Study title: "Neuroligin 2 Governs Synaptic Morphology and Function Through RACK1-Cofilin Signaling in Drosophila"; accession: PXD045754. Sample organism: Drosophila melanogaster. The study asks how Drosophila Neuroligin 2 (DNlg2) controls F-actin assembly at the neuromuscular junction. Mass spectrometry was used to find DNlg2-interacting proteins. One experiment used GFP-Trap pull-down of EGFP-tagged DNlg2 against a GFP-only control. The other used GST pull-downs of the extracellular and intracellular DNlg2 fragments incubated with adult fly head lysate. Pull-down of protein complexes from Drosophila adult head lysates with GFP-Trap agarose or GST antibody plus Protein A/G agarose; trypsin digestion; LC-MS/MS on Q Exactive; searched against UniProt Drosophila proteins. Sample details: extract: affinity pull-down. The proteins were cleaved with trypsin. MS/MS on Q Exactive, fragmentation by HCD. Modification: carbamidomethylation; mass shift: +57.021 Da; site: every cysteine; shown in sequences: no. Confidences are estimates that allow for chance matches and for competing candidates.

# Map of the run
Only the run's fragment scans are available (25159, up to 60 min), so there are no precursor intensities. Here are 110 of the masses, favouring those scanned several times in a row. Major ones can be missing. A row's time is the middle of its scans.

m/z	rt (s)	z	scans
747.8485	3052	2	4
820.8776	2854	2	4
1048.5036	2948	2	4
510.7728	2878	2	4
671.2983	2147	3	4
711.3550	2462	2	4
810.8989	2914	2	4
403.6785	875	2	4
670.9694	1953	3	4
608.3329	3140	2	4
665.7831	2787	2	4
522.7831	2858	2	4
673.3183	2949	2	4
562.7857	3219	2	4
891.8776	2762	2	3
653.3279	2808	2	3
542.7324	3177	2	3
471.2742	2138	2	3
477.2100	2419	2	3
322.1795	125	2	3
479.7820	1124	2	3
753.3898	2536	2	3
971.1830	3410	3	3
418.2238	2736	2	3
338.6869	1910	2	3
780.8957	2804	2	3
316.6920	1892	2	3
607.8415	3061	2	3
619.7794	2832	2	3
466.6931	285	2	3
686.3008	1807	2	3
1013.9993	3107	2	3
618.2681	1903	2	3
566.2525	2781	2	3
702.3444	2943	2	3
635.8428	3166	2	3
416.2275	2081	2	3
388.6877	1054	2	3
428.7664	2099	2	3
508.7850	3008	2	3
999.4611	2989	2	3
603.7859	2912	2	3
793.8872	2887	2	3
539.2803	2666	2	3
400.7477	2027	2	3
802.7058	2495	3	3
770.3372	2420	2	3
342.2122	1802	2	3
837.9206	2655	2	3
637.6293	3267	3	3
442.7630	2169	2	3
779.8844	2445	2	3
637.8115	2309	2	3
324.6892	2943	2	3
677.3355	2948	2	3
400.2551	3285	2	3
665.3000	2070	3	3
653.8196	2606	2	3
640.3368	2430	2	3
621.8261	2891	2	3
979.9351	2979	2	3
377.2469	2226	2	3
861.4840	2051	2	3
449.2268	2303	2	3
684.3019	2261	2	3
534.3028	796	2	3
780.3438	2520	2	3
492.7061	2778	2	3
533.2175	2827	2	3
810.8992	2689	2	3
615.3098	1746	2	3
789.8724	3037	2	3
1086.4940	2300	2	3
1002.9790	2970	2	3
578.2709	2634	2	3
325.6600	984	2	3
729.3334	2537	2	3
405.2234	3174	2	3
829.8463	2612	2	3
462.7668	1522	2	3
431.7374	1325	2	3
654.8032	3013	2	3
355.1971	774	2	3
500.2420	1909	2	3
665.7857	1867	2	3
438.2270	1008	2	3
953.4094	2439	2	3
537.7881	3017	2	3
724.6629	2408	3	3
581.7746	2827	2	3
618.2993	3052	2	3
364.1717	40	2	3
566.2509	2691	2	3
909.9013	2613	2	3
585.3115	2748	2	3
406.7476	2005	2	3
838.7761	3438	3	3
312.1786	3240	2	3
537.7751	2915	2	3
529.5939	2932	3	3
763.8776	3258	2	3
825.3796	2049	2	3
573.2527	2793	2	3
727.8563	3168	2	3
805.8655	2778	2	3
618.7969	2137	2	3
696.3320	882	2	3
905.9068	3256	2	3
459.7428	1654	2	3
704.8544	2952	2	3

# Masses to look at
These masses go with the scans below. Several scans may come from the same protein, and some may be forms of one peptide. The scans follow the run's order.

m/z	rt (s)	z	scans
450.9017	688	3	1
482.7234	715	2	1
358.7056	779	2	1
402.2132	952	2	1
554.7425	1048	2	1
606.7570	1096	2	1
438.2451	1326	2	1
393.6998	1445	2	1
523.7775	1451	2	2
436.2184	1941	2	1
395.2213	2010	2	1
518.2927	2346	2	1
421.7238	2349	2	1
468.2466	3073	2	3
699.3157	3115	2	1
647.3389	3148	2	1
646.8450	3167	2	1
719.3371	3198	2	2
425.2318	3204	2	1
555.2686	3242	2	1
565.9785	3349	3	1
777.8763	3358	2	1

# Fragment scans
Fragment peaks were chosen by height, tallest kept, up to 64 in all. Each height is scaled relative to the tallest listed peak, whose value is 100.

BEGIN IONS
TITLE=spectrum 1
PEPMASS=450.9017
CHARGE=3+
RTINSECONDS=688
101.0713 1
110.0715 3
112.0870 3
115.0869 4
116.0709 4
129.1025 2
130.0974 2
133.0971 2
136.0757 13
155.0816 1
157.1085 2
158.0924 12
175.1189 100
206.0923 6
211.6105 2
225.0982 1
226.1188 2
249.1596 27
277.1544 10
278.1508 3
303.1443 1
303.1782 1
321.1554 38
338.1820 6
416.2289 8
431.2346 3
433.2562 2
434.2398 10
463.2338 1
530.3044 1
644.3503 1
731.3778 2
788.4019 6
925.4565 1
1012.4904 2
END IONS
Proposed sequence: LPQSHGSNVQQR
Match confidence: almost certain, 99%
From: Endoribonuclease Dcr-2 (Dcr-2, A1ZAW0)
Fragment matches:
y1 175.1189
y2 303.1782
y3 431.2346
y4 530.3044
y5 644.3503
y6 731.3778
y7 788.4019
y8 925.4565
y8²⁺ 463.2338
y9 1012.4904
y1-H2O 157.1085
y1-NH3 158.0924
internal SH 225.0982
internal PQ 226.1188
imm Q 101.0713
imm H 110.0715
imm R-NH3 112.0870

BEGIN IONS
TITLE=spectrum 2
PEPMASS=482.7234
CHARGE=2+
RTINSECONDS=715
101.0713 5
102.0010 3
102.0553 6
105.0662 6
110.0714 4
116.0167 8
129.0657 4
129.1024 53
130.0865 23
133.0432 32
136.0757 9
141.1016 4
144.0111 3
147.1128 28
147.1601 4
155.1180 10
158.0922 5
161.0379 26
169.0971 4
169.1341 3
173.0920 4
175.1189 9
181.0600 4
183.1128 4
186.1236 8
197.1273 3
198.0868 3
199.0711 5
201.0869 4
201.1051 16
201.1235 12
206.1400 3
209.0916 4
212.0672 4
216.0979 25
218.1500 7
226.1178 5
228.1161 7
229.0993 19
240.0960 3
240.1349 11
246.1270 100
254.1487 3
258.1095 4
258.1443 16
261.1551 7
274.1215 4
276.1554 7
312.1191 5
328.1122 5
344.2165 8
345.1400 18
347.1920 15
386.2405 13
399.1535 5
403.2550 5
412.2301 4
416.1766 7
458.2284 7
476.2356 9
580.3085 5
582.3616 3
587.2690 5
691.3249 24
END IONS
Proposed sequence: CISQEAEK
Match confidence: almost certain, 99%
From: Endoribonuclease Dcr-2 (Dcr-2, A1ZAW0)
Fragment matches:
y1 147.1128
y2 276.1554
y3 347.1920
y4 476.2356
y6 691.3249
b2 274.1215
y1-H2O 129.1024
y1-NH3 130.0865
y2-H2O 258.1443
y4-H2O 458.2284
y5-NH3 587.2690
a1 133.0432
a2 246.1270
internal SQE 345.1400
internal SQEA 416.1766
imm Q 101.0713
imm E 102.0553

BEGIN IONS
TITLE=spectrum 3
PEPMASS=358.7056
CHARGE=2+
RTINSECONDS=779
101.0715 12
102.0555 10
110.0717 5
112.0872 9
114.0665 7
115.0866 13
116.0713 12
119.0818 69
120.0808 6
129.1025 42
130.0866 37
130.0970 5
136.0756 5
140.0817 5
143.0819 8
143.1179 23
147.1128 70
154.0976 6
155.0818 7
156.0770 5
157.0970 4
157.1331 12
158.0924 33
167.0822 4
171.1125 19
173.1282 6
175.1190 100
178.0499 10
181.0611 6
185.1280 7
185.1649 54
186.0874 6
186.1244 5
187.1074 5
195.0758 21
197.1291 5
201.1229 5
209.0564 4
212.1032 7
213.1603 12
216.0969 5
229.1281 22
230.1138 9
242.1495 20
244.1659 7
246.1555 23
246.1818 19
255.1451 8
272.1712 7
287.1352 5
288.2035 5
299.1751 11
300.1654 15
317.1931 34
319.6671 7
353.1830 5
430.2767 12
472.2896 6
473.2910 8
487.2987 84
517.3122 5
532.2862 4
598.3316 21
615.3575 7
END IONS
Proposed sequence: TQGLAAR
Match confidence: almost certain, 99%
From: Probable arginine--tRNA ligase, cytoplasmic (ArgRS, Q9VXN4)
Fragment matches:
y1 175.1190
y2 246.1555
y3 317.1931
y4 430.2767
y5 487.2987
y6 615.3575
b2 230.1138
b3 287.1352
y1-NH3 158.0924
y2-NH3 229.1281
y3-NH3 300.1654
y6-NH3 598.3316
b2-H2O 212.1032
internal GLA 242.1495
imm Q 101.0715
imm R-NH3 112.0872

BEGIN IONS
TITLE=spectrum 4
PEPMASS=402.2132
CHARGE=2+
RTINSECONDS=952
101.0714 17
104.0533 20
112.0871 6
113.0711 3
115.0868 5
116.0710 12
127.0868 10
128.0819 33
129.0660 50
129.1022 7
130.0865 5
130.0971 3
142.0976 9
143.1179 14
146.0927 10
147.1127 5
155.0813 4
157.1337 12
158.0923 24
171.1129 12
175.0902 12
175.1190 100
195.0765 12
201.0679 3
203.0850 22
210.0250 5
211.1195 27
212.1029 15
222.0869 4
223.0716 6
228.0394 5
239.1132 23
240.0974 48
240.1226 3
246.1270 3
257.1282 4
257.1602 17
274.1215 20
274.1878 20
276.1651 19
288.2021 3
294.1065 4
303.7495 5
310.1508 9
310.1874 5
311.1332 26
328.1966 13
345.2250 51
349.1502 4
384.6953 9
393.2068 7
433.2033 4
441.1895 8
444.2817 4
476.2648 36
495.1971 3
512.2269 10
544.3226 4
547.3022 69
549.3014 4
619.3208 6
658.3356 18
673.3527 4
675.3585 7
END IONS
Proposed sequence: QQAMAVR
Match confidence: almost certain, 99%
From: Endoribonuclease Dcr-2 (Dcr-2, A1ZAW0)
Fragment matches:
y1 175.1190
y2 274.1878
y3 345.2250
y4 476.2648
y5 547.3022
y6 675.3585
y1-NH3 158.0923
y2-NH3 257.1602
y3-NH3 328.1966
y6-NH3 658.3356
b2-H2O 239.1132
b2-NH3 240.0974
b3-H2O 310.1508
b3-NH3 311.1332
b4-H2O 441.1895
b5-H2O 512.2269
a1 101.0714
precursor-H2O²⁺ 393.2068
internal AV-CO 143.1179
internal AV 171.1129
internal AM-CO 175.0902
internal AM 203.0850
internal AMA 274.1215
imm M 104.0533
imm R-NH3 112.0871

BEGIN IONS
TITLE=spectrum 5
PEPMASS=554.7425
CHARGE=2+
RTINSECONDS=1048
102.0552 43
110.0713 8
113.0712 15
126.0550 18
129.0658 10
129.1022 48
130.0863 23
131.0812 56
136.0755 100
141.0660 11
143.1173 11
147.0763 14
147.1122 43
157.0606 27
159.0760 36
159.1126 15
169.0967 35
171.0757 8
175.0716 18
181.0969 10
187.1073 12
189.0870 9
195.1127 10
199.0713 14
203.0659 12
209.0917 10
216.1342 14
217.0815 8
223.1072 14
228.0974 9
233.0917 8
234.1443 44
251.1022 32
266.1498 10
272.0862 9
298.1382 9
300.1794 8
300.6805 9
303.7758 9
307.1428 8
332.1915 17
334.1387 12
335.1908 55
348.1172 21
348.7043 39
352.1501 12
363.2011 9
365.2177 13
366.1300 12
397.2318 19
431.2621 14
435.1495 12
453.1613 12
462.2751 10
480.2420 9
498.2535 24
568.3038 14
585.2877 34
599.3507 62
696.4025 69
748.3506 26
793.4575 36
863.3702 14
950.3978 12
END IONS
Proposed sequence: ASSDYSYTSK
Match confidence: almost certain, 99%
From: Protein anoxia up-regulated (fau, C0HK95)
Fragment matches:
y1 147.1122
y2 234.1443
y3 335.1908
y4 498.2535
y5 585.2877
y6 748.3506
y7 863.3702
y8 950.3978
b2 159.0760
y1-H2O 129.1022
y1-NH3 130.0863
y2-H2O 216.1342
y4-H2O 480.2420
b2-H2O 141.0660
b3-H2O 228.0974
a2 131.0812
internal SYT-H2O 334.1387
internal SDY-H2O 348.1172
internal SYT 352.1501
internal SDY 366.1300
internal SSDY 453.1613
imm Y 136.0755
Probably mixed in: VSEPPPAVGQK, 2+, precursor 554.80. Ions: b2 187.1073, y3 332.1915, y4 431.2621, y6 599.3507, y7 696.4025, y8 793.4575

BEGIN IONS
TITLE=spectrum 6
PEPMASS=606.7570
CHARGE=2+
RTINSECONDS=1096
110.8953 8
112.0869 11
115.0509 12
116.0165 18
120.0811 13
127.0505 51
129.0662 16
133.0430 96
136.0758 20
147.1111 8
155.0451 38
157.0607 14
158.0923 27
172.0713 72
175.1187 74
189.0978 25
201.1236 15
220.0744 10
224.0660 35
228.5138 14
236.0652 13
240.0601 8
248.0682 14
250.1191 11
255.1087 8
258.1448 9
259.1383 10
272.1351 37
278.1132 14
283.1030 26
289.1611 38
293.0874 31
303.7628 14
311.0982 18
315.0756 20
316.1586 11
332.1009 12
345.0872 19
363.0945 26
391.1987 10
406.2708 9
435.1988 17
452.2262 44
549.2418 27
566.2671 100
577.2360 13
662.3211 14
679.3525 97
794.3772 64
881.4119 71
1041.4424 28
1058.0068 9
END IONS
Proposed sequence: GNCSDINYNR
Match confidence: almost certain, 99%
From: Endoribonuclease Dcr-2 (Dcr-2, A1ZAW0)
Fragment matches:
y1 175.1187
y2 289.1611
y3 452.2262
y4 566.2671
y5 679.3525
y6 794.3772
y7 881.4119
y8 1041.4424
b2 172.0713
b3 332.1009
y1-NH3 158.0923
y2-NH3 272.1351
y3-NH3 435.1988
y4-NH3 549.2418
y5-NH3 662.3211
b2-NH3 155.0451
b3-NH3 315.0756
internal CS-CO 220.0744
internal CS 248.0682
internal NY-CO 250.1191
internal NY 278.1132
internal CSD-H2O 345.0872
internal CSD 363.0945
internal INY 391.1987
imm R-NH3 112.0869
imm C(cam) 133.0430
imm Y 136.0758

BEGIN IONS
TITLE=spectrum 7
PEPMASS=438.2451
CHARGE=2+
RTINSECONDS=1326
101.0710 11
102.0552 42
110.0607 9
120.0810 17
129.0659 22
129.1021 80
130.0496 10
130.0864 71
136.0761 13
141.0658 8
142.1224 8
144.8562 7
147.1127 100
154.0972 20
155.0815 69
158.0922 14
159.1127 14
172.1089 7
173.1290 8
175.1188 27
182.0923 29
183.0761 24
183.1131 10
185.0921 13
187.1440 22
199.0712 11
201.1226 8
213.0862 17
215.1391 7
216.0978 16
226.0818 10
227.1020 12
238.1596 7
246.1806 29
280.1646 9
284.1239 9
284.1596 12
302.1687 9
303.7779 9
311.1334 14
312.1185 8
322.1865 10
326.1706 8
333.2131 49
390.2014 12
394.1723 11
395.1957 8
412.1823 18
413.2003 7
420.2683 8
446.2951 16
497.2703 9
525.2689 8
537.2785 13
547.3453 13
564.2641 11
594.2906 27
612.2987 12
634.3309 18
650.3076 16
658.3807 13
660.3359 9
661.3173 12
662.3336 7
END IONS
Proposed sequence: QAETLSVK
Match confidence: almost certain, 99%
From: Endoribonuclease Dcr-2 (Dcr-2, A1ZAW0)
Fragment matches:
y1 147.1127
y2 246.1806
y3 333.2131
y4 446.2951
y5 547.3453
y1-H2O 129.1021
y1-NH3 130.0864
y4-NH3²⁺ 215.1391
y6-H2O 658.3807
b2-H2O 182.0923
b2-NH3 183.0761
b3-H2O 311.1334
b3-NH3 312.1185
b4-H2O 412.1823
b5-H2O 525.2689
b6-H2O 612.2987
a1 101.0710
a2 172.1089
internal TLS-H2O 284.1596
internal TLS 302.1687
imm E 102.0552

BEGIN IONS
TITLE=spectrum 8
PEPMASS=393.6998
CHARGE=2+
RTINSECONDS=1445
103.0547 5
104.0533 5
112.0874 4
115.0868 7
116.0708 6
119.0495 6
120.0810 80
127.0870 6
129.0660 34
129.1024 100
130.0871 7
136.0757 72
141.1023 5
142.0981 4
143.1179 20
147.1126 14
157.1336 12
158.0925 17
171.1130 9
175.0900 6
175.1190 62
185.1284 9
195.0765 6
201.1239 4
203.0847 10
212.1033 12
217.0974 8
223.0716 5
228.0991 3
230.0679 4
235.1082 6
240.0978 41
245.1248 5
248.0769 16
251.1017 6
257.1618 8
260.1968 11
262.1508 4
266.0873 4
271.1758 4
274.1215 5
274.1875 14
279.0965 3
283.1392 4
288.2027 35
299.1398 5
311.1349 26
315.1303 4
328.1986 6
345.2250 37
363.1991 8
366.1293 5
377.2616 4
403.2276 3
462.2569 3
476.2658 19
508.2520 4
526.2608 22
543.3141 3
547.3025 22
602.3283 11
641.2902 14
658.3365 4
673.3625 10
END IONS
Compared with scan 4, this peptide measures about 17.03 Da lighter. Shared peaks include scan 4's y1, y2, y3, y4 and y5.
Proposed sequence: [Gln->pyro-Glu]-QQAMAVR
Match confidence: almost certain, 99%
From: Endoribonuclease Dcr-2 (Dcr-2, A1ZAW0)
Fragment matches:
y1 175.1190
y2 274.1875
y3 345.2250
y4 476.2658
y5 547.3025
b2 240.0978
b3 311.1349
y1-NH3 158.0925
y2-NH3 257.1618
y3-NH3 328.1986
y6-NH3 658.3365
b2-NH3 223.0716
a2 212.1033
a3 283.1392
internal AMA 274.1215
imm M 104.0533
imm R-NH3 112.0874

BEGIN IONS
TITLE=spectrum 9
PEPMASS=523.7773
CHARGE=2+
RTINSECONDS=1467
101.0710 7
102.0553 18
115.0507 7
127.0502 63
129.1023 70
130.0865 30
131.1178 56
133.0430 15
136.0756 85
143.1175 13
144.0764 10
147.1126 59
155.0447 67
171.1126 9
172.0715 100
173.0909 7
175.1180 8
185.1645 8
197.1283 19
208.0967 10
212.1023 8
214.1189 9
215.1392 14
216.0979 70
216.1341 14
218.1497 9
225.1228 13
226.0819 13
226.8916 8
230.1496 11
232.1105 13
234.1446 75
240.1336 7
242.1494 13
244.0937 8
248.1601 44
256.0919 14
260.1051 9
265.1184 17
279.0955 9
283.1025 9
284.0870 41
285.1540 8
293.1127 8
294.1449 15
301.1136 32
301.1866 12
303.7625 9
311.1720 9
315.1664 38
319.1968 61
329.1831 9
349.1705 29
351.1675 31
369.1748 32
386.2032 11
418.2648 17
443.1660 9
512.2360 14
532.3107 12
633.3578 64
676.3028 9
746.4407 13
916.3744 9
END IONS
Proposed sequence: GNEITNVATK
Match confidence: almost certain, 99%
From: Endoribonuclease Dcr-2 (Dcr-2, A1ZAW0)
Fragment matches:
y1 147.1126
y2 248.1601
y3 319.1968
y4 418.2648
y5 532.3107
y6 633.3578
y7 746.4407
b2 172.0715
b3 301.1136
y1-H2O 129.1023
y1-NH3 130.0865
y2-H2O 230.1496
y3-H2O 301.1866
b2-NH3 155.0447
b3-H2O 283.1025
b3-NH3 284.0870
a2 144.0764
internal NVA 285.1540
internal ITN-H2O 311.1720
internal TNV 315.1664
internal ITN 329.1831
internal TNVA 386.2032
imm E 102.0553

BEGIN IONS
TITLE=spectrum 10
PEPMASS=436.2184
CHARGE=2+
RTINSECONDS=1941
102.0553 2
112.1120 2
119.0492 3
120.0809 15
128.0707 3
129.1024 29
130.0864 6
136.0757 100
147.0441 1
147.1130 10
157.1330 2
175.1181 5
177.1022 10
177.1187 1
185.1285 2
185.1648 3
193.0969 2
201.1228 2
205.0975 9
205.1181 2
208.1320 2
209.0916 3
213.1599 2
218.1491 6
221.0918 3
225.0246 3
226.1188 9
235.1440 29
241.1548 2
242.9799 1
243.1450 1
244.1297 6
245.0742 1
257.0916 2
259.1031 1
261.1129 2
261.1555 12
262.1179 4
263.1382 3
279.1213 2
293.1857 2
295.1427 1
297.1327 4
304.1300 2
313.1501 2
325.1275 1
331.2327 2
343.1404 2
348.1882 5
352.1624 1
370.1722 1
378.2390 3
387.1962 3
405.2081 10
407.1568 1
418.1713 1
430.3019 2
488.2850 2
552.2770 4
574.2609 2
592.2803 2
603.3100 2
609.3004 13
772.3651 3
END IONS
Proposed sequence: VYGFGSNK
Match confidence: almost certain, 99%
From: Endoribonuclease Dcr-2 (Dcr-2, A1ZAW0)
Fragment matches:
y1 147.1130
y2 261.1555
y3 348.1882
y4 405.2081
y5 552.2770
y6 609.3004
y7 772.3651
b2 263.1382
y1-H2O 129.1024
y1-NH3 130.0864
y2-H2O 243.1450
y2-NH3 244.1297
y4-H2O 387.1962
a2 235.1440
internal GF-CO 177.1022
internal YG-CO 193.0969
internal GF 205.0975
internal YG 221.0918
internal GSN 259.1031
internal GFG 262.1179
imm F 120.0809
imm Y 136.0757

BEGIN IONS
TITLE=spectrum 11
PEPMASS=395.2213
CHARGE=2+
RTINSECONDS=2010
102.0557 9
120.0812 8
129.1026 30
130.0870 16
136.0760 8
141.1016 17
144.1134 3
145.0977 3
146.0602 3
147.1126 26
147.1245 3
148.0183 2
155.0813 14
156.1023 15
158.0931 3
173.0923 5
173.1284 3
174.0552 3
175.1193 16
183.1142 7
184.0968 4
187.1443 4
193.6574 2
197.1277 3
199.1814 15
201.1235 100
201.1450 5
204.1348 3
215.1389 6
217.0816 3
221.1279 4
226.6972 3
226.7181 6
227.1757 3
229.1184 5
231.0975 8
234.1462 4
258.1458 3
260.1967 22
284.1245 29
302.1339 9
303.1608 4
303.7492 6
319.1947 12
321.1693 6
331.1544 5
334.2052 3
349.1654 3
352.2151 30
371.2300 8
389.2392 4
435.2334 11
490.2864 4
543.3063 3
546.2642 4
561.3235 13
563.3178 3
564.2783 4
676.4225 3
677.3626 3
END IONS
Proposed sequence: DIATELK
Match confidence: highly likely, 95%
From: Probable arginine--tRNA ligase, cytoplasmic (ArgRS, Q9VXN4)
Fragment matches:
y1 147.1126
y2 260.1967
y3 389.2392
y4 490.2864
y5 561.3235
b2 229.1184
y1-H2O 129.1026
y1-NH3 130.0870
y3-H2O 371.2300
a2 201.1235
internal ATE-H2O 284.1245
internal ATE 302.1339
imm E 102.0557

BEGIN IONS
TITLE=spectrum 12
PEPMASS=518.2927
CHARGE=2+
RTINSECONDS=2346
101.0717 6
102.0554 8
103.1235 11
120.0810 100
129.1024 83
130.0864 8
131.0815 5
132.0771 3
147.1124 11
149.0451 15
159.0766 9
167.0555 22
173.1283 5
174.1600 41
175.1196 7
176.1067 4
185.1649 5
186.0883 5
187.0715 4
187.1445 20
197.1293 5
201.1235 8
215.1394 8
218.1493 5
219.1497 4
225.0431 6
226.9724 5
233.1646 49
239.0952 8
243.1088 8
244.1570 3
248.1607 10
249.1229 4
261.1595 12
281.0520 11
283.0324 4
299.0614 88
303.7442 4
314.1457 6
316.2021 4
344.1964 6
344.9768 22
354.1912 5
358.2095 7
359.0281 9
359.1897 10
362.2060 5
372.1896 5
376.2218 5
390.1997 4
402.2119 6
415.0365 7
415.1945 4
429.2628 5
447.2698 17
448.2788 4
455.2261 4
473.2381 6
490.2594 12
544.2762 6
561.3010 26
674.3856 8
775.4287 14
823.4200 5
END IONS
Proposed sequence: LFTIANQTK
Match confidence: almost certain, 99%
From: Endoribonuclease Dcr-2 (Dcr-2, A1ZAW0)
Fragment matches:
y1 147.1124
y2 248.1607
y3 376.2218
y4 490.2594
y5 561.3010
y6 674.3856
y7 775.4287
b2 261.1595
b3 362.2060
y1-H2O 129.1024
y1-NH3 130.0864
y3-H2O 358.2095
y3-NH3 359.1897
y4-NH3 473.2381
y5-NH3 544.2762
b3-H2O 344.1964
a2 233.1646
internal ANQ 314.1457
internal ANQT 415.1945
imm Q 101.0717
imm F 120.0810

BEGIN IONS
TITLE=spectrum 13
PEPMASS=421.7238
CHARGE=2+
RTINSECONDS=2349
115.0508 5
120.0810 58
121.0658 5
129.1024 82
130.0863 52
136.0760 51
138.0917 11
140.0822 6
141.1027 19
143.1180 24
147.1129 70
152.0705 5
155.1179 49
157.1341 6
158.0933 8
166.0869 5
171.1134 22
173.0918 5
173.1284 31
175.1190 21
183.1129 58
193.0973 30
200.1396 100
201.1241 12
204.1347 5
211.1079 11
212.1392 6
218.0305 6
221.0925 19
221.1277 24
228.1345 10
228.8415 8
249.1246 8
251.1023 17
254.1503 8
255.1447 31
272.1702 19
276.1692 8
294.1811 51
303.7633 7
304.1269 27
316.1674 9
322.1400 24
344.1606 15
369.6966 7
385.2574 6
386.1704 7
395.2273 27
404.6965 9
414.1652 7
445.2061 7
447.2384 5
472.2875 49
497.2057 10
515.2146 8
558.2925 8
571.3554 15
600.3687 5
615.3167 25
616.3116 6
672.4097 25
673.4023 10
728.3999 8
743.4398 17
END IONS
Proposed sequence: NLGYTFK
Match confidence: almost certain, 99%
From: Endoribonuclease Dcr-2 (Dcr-2, A1ZAW0)
Fragment matches:
y1 147.1129
y2 294.1811
y3 395.2273
y4 558.2925
y5 615.3167
y6 728.3999
b2 228.1345
y1-H2O 129.1024
y1-NH3 130.0863
y2-H2O 276.1692
b2-NH3 211.1079
a2 200.1396
internal GYT-H2O 304.1269
internal GYT 322.1400
imm F 120.0810
imm Y 136.0760

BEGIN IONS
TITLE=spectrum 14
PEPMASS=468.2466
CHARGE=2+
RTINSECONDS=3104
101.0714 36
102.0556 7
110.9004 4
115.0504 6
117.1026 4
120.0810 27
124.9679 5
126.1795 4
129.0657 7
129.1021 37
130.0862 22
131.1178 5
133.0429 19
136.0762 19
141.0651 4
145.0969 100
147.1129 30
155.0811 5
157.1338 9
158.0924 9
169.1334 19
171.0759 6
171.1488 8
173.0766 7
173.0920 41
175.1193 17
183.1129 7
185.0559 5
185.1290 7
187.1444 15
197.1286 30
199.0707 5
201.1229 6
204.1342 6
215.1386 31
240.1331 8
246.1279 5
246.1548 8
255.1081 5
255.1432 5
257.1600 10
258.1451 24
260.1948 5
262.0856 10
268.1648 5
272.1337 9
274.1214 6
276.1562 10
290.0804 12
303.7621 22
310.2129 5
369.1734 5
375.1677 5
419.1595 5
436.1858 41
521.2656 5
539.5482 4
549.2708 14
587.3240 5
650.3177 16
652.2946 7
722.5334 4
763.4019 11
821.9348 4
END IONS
Proposed sequence: TALTLCEK
Match confidence: almost certain, 99%
From: Endoribonuclease Dcr-2 (Dcr-2, A1ZAW0)
Fragment matches:
y1 147.1129
y2 276.1562
y3 436.1858
y4 549.2708
y5 650.3177
y6 763.4019
b2 173.0920
y1-H2O 129.1021
y1-NH3 130.0862
y2-H2O 258.1451
y3-NH3 419.1595
b2-H2O 155.0811
b3-H2O 268.1648
a2 145.0969
internal TLC 375.1677
imm E 102.0556
imm C(cam) 133.0429

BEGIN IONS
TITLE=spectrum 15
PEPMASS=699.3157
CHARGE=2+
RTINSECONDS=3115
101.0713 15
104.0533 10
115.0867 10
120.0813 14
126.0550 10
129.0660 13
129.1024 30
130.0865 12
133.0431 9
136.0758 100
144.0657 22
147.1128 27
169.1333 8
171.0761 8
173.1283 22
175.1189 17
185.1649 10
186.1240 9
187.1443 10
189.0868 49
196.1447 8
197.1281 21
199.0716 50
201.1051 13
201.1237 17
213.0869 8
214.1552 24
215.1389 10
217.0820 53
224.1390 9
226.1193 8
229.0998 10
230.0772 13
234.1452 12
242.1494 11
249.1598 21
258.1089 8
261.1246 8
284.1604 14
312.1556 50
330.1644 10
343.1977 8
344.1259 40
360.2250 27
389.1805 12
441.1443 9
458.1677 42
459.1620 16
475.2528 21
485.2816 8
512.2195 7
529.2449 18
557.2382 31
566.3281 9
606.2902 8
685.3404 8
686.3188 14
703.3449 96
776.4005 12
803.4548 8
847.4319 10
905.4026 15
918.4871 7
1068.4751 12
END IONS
Proposed sequence: DTIYSDPMDNVK
Match confidence: almost certain, 99%
From: Endoribonuclease Dcr-2 (Dcr-2, A1ZAW0)
Fragment matches:
y1 147.1128
y3 360.2250
y4 475.2528
y5 606.2902
y6 703.3449
y8 905.4026
y9 1068.4751
b2 217.0820
b3 330.1644
y1-H2O 129.1024
y1-NH3 130.0865
y3-NH3 343.1977
y6-H2O 685.3404
y6-NH3 686.3188
b2-H2O 199.0716
b3-H2O 312.1556
a2 189.0868
internal TI-CO 187.1443
internal TI-H2O 197.1281
internal PM-CO 201.1051
internal DP 213.0869
internal TI 215.1389
internal PM 229.0998
internal DN 230.0772
internal DPM 344.1259
internal PMDN 458.1677
internal PMDNV 557.2382
imm M 104.0533
imm Y 136.0758

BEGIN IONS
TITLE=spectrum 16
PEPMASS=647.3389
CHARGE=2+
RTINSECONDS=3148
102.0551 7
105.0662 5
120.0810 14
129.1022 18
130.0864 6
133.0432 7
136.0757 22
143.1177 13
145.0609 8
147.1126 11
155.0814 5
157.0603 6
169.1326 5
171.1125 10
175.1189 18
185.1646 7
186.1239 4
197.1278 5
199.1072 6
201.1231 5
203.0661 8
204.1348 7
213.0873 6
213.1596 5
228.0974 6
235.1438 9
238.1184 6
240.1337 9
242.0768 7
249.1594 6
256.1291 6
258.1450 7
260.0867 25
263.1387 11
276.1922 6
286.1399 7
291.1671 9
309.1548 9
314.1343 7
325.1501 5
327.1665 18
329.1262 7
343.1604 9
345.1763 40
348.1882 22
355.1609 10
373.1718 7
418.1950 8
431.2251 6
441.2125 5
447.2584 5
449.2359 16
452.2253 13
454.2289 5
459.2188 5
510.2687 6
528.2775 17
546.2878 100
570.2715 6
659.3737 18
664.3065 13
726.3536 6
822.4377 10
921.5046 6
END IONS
Proposed sequence: SN[Deamidated]GIVYLPTGSGK
Match confidence: almost certain, 98%
From: Endoribonuclease Dcr-2 (Dcr-2, A1ZAW0)
Fragment matches:
y1 147.1126
y2 204.1348
y3 291.1671
y4 348.1882
y5 449.2359
y6 546.2878
y7 659.3737
y8 822.4377
y9 921.5046
b2 203.0661
b3 260.0867
b4 373.1718
y1-H2O 129.1022
y1-NH3 130.0864
y2-H2O 186.1239
y5-H2O 431.2251
y6-H2O 528.2775
b3-H2O 242.0768
b4-H2O 355.1609
b5-H2O 454.2289
a4 345.1763
internal GI-CO 143.1177
internal GS 145.0609
internal GI 171.1125
internal IV-CO 185.1646
internal PT 199.1072
internal IV 213.1596
internal VY-CO 235.1438
internal PTG-H2O 238.1184
internal PTG 256.1291
internal VY 263.1387
internal N[Deamidated]GI 286.1399
internal PTGS 343.1604
imm Y 136.0757

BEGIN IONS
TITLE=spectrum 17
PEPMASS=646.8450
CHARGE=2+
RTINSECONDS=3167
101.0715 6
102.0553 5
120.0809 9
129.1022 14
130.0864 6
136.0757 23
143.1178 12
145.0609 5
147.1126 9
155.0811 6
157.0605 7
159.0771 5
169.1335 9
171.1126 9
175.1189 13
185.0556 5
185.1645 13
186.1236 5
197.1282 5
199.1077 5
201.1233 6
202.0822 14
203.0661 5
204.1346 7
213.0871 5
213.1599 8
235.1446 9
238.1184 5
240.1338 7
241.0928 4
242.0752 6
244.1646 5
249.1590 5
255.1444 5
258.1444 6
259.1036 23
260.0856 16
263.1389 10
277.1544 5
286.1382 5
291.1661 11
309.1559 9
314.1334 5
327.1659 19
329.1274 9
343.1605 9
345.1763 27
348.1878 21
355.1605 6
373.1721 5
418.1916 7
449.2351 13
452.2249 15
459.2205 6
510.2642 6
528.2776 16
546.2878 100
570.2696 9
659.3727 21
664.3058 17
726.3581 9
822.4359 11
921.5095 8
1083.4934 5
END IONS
Compared with scan 16, the neutral mass is about 0.99 Da lighter. Shared peaks include scan 16's y2, y3, y4, y5, y6, y7, y8 and y9. Moved by the same mass: scan 16's b2 to 202.0822, b3 to 259.1036.
Proposed sequence: SNGIVYLPTGSGK
Match confidence: almost certain, 99%
From: Endoribonuclease Dcr-2 (Dcr-2, A1ZAW0)
Fragment matches:
y1 147.1126
y2 204.1346
y3 291.1661
y4 348.1878
y5 449.2351
y6 546.2878
y7 659.3727
y8 822.4359
y9 921.5095
b2 202.0822
b3 259.1036
y1-H2O 129.1022
y1-NH3 130.0864
y2-H2O 186.1236
y6-H2O 528.2776
b2-NH3 185.0556
b3-H2O 241.0928
b3-NH3 242.0752
b4-NH3 355.1605
internal GI-CO 143.1178
internal GS 145.0609
internal TG 159.0771
internal GI 171.1126
internal IV-CO 185.1645
internal PT 199.1077
internal IV 213.1599
internal VY-CO 235.1446
internal YL-CO 249.1590
internal VY 263.1389
internal YL 277.1544
internal PTGS 343.1605
imm Y 136.0757

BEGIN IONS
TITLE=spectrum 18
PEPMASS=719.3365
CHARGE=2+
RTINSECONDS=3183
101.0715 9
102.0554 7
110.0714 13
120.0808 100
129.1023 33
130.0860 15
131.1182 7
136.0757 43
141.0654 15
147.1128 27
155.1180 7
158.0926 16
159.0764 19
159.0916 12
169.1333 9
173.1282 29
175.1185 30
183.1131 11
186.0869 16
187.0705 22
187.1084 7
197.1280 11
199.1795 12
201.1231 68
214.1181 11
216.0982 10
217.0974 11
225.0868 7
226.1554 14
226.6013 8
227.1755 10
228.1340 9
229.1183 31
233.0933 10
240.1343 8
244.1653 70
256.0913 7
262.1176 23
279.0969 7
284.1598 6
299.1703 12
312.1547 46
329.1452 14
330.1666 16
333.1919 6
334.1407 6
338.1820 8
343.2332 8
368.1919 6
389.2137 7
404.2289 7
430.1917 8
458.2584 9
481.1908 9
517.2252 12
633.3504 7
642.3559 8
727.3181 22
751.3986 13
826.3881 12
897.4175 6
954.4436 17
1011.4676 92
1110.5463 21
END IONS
Proposed sequence: GEFNMSTNVDVPK
Match confidence: almost certain, 99%
From: Endoribonuclease Dcr-2 (Dcr-2, A1ZAW0)
Fragment matches:
y1 147.1128
y2 244.1653
y3 343.2332
y4 458.2584
b2 187.0705
b3 334.1407
y1-H2O 129.1023
y1-NH3 130.0860
y2-H2O 226.1554
a2 159.0764
internal DVP 312.1547
internal NVD 329.1452
internal TNVD 430.1917
imm E 102.0554
imm F 120.0808

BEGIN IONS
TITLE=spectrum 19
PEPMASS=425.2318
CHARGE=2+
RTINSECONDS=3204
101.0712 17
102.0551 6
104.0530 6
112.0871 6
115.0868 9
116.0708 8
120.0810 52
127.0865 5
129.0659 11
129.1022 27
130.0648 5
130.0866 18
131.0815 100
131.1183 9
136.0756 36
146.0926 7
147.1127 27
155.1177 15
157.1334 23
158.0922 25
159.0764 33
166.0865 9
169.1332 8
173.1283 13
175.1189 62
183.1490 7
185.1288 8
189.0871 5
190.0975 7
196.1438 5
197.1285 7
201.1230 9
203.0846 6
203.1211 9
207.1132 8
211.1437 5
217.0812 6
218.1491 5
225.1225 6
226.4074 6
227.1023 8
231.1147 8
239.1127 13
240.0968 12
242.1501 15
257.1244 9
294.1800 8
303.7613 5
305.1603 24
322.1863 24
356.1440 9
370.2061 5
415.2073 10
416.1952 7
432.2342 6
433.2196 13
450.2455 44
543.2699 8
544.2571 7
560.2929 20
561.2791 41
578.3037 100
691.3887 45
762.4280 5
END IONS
Proposed sequence: SAIQQFR
Match confidence: almost certain, 99%
From: Endoribonuclease Dcr-2 (Dcr-2, A1ZAW0)
Fragment matches:
y1 175.1189
y2 322.1863
y3 450.2455
y4 578.3037
y5 691.3887
y6 762.4280
b2 159.0764
y1-NH3 158.0922
y2-NH3 305.1603
y3-H2O 432.2342
y3-NH3 433.2196
y4-H2O 560.2929
y4-NH3 561.2791
a2 131.0815
internal AI-CO 157.1334
internal AI 185.1288
internal IQ 242.1501
internal QQ 257.1244
internal IQQ 370.2061
imm Q 101.0712
imm R-NH3 112.0871
imm F 120.0810

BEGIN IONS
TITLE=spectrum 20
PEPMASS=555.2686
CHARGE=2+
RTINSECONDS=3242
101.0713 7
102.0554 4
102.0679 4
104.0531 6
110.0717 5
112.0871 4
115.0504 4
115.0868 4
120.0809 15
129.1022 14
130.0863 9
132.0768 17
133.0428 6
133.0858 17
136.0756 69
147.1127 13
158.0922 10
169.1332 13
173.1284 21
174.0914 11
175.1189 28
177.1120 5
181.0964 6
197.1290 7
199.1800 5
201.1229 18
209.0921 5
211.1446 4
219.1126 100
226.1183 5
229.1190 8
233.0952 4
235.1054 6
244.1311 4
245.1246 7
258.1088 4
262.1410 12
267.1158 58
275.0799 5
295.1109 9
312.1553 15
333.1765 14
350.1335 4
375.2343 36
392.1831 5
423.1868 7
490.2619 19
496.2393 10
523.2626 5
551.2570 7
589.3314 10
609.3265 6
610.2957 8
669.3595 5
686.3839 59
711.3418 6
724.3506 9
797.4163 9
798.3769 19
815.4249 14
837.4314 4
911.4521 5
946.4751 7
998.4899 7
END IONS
Proposed sequence: YMEPVDLSR
Match confidence: almost certain, 99%
From: Endoribonuclease Dcr-2 (Dcr-2, A1ZAW0)
Fragment matches:
y1 175.1189
y3 375.2343
y4 490.2619
y5 589.3314
y6 686.3839
y7 815.4249
b2 295.1109
y1-NH3 158.0922
y2-NH3 245.1246
y6-NH3 669.3595
y7-H2O 797.4163
a2 267.1158
internal PV-CO 169.1332
internal LS-CO 173.1284
internal PV 197.1290
internal LS 201.1229
internal DL 229.1190
internal PVD 312.1553
imm E 102.0554
imm M 104.0531
imm R-NH3 112.0871
imm Y 136.0756
Probably mixed in: NCLDLYADK, 2+, precursor 556.26. Ions: y1 147.1127, y2 262.1410, b2 275.0799, y3 333.1765, y4 496.2393, y5 609.3265, y6 724.3506, y7 837.4314

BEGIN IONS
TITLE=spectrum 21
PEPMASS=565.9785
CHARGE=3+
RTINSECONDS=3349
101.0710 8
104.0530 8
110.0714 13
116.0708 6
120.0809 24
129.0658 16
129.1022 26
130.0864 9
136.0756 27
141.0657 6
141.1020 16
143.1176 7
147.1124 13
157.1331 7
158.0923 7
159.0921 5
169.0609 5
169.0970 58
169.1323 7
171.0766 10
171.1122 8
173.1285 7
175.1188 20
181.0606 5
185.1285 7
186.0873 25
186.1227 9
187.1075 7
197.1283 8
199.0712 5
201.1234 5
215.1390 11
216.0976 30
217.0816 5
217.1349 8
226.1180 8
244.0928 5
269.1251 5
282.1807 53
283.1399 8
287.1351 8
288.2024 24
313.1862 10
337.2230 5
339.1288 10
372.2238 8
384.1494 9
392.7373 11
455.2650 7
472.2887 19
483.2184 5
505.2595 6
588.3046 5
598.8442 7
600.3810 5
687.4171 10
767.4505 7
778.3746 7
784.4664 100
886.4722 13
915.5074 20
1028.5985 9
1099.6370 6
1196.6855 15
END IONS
Proposed sequence: TNANVPALMPSKPTVR
Match confidence: almost certain, 99%
From: Endoribonuclease Dcr-2 (Dcr-2, A1ZAW0)
Fragment matches:
y1 175.1188
y4 472.2887
y5 600.3810
y6 687.4171
y7 784.4664
y7²⁺ 392.7373
y8 915.5074
y9 1028.5985
y10 1099.6370
y11 1196.6855
y11²⁺ 598.8442
b2 216.0976
b3 287.1351
y1-NH3 158.0923
y4-NH3 455.2650
b2-NH3 199.0712
b3-H2O 269.1251
b4-NH3 384.1494
b5-NH3 483.2184
internal PAL 282.1807
internal PSK 313.1862
imm M 104.0530

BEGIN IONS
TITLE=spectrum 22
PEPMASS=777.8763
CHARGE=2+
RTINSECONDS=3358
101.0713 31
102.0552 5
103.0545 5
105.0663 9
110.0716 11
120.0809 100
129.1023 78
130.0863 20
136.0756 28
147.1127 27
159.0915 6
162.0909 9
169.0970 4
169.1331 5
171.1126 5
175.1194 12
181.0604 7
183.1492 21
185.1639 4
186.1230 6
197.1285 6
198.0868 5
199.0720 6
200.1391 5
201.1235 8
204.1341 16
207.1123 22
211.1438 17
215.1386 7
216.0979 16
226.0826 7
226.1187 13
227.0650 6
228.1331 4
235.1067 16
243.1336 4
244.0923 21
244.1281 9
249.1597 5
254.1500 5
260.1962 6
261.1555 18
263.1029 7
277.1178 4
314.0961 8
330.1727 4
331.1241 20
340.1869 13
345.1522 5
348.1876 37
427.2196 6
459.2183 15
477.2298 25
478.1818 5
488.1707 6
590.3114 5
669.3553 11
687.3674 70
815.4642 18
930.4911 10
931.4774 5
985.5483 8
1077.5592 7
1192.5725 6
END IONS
Proposed sequence: FSQDFDKPIESGGK
Match confidence: almost certain, 99%
From: Endoribonuclease Dcr-2 (Dcr-2, A1ZAW0)
Fragment matches:
y1 147.1127
y2 204.1341
y3 261.1555
y4 348.1876
y5 477.2298
y6 590.3114
y7 687.3674
y8 815.4642
y9 930.4911
y10 1077.5592
y11 1192.5725
b2 235.1067
y1-H2O 129.1023
y1-NH3 130.0863
y2-H2O 186.1230
y3-NH3 244.1281
y4-H2O 330.1727
y5-H2O 459.2183
y7-H2O 669.3553
b3-H2O 345.1522
a2 207.1123
internal PI-CO 183.1492
internal SQ-H2O 198.0868
internal PI 211.1438
internal IE-CO 215.1386
internal SQ 216.0979
internal IE 243.1336
internal QD 244.0923
internal DF 263.1029
internal SQD 331.1241
internal PIE 340.1869
internal PIES 427.2196
imm Q 101.0713
imm E 102.0552
imm F 120.0809

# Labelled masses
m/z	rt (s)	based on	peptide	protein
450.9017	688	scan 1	LPQSHGSNVQQR	Dcr-2
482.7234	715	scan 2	CISQEAEK	Dcr-2
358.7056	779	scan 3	TQGLAAR	ArgRS
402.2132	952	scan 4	QQAMAVR	Dcr-2
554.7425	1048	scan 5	ASSDYSYTSK	fau
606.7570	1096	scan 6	GNCSDINYNR	Dcr-2
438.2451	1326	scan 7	QAETLSVK	Dcr-2
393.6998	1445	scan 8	[Gln->pyro-Glu]-QQAMAVR	Dcr-2
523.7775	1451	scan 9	GNEITNVATK	Dcr-2
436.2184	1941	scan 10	VYGFGSNK	Dcr-2
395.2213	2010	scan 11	DIATELK	ArgRS
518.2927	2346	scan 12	LFTIANQTK	Dcr-2
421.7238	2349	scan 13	NLGYTFK	Dcr-2
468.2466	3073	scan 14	TALTLCEK	Dcr-2
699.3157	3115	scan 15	DTIYSDPMDNVK	Dcr-2
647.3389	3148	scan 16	SN[Deamidated]GIVYLPTGSGK	Dcr-2
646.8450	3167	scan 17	SNGIVYLPTGSGK	Dcr-2
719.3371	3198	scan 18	GEFNMSTNVDVPK	Dcr-2
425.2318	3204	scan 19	SAIQQFR	Dcr-2
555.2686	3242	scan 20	YMEPVDLSR	Dcr-2
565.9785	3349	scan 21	TNANVPALMPSKPTVR	Dcr-2
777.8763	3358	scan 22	FSQDFDKPIESGGK	Dcr-2

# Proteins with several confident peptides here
- Scans 1, 2, 4, 6, 7, 8, 9, 10, 12, 13, 14, 15, 16, 17, 18, 19, 20, 21 and 22: 17 peptides of Endoribonuclease Dcr-2 (Dcr-2, A1ZAW0). These scans cover residues 22-34, 45-58, 72-78, 156-164, 178-187, 313-320, 325-332, 445-451, 628-639, 855-866, 1089-1097, 1153-1168, 1321-1330, 1439-1445, 1585-1592, 1598-1610 and 1695-1702 of its 1722 residues.
- Scans 3 and 11: 2 peptides of Probable arginine--tRNA ligase, cytoplasmic (ArgRS, Q9VXN4). These scans cover residues 18-24 and 141-147 of its 665 residues.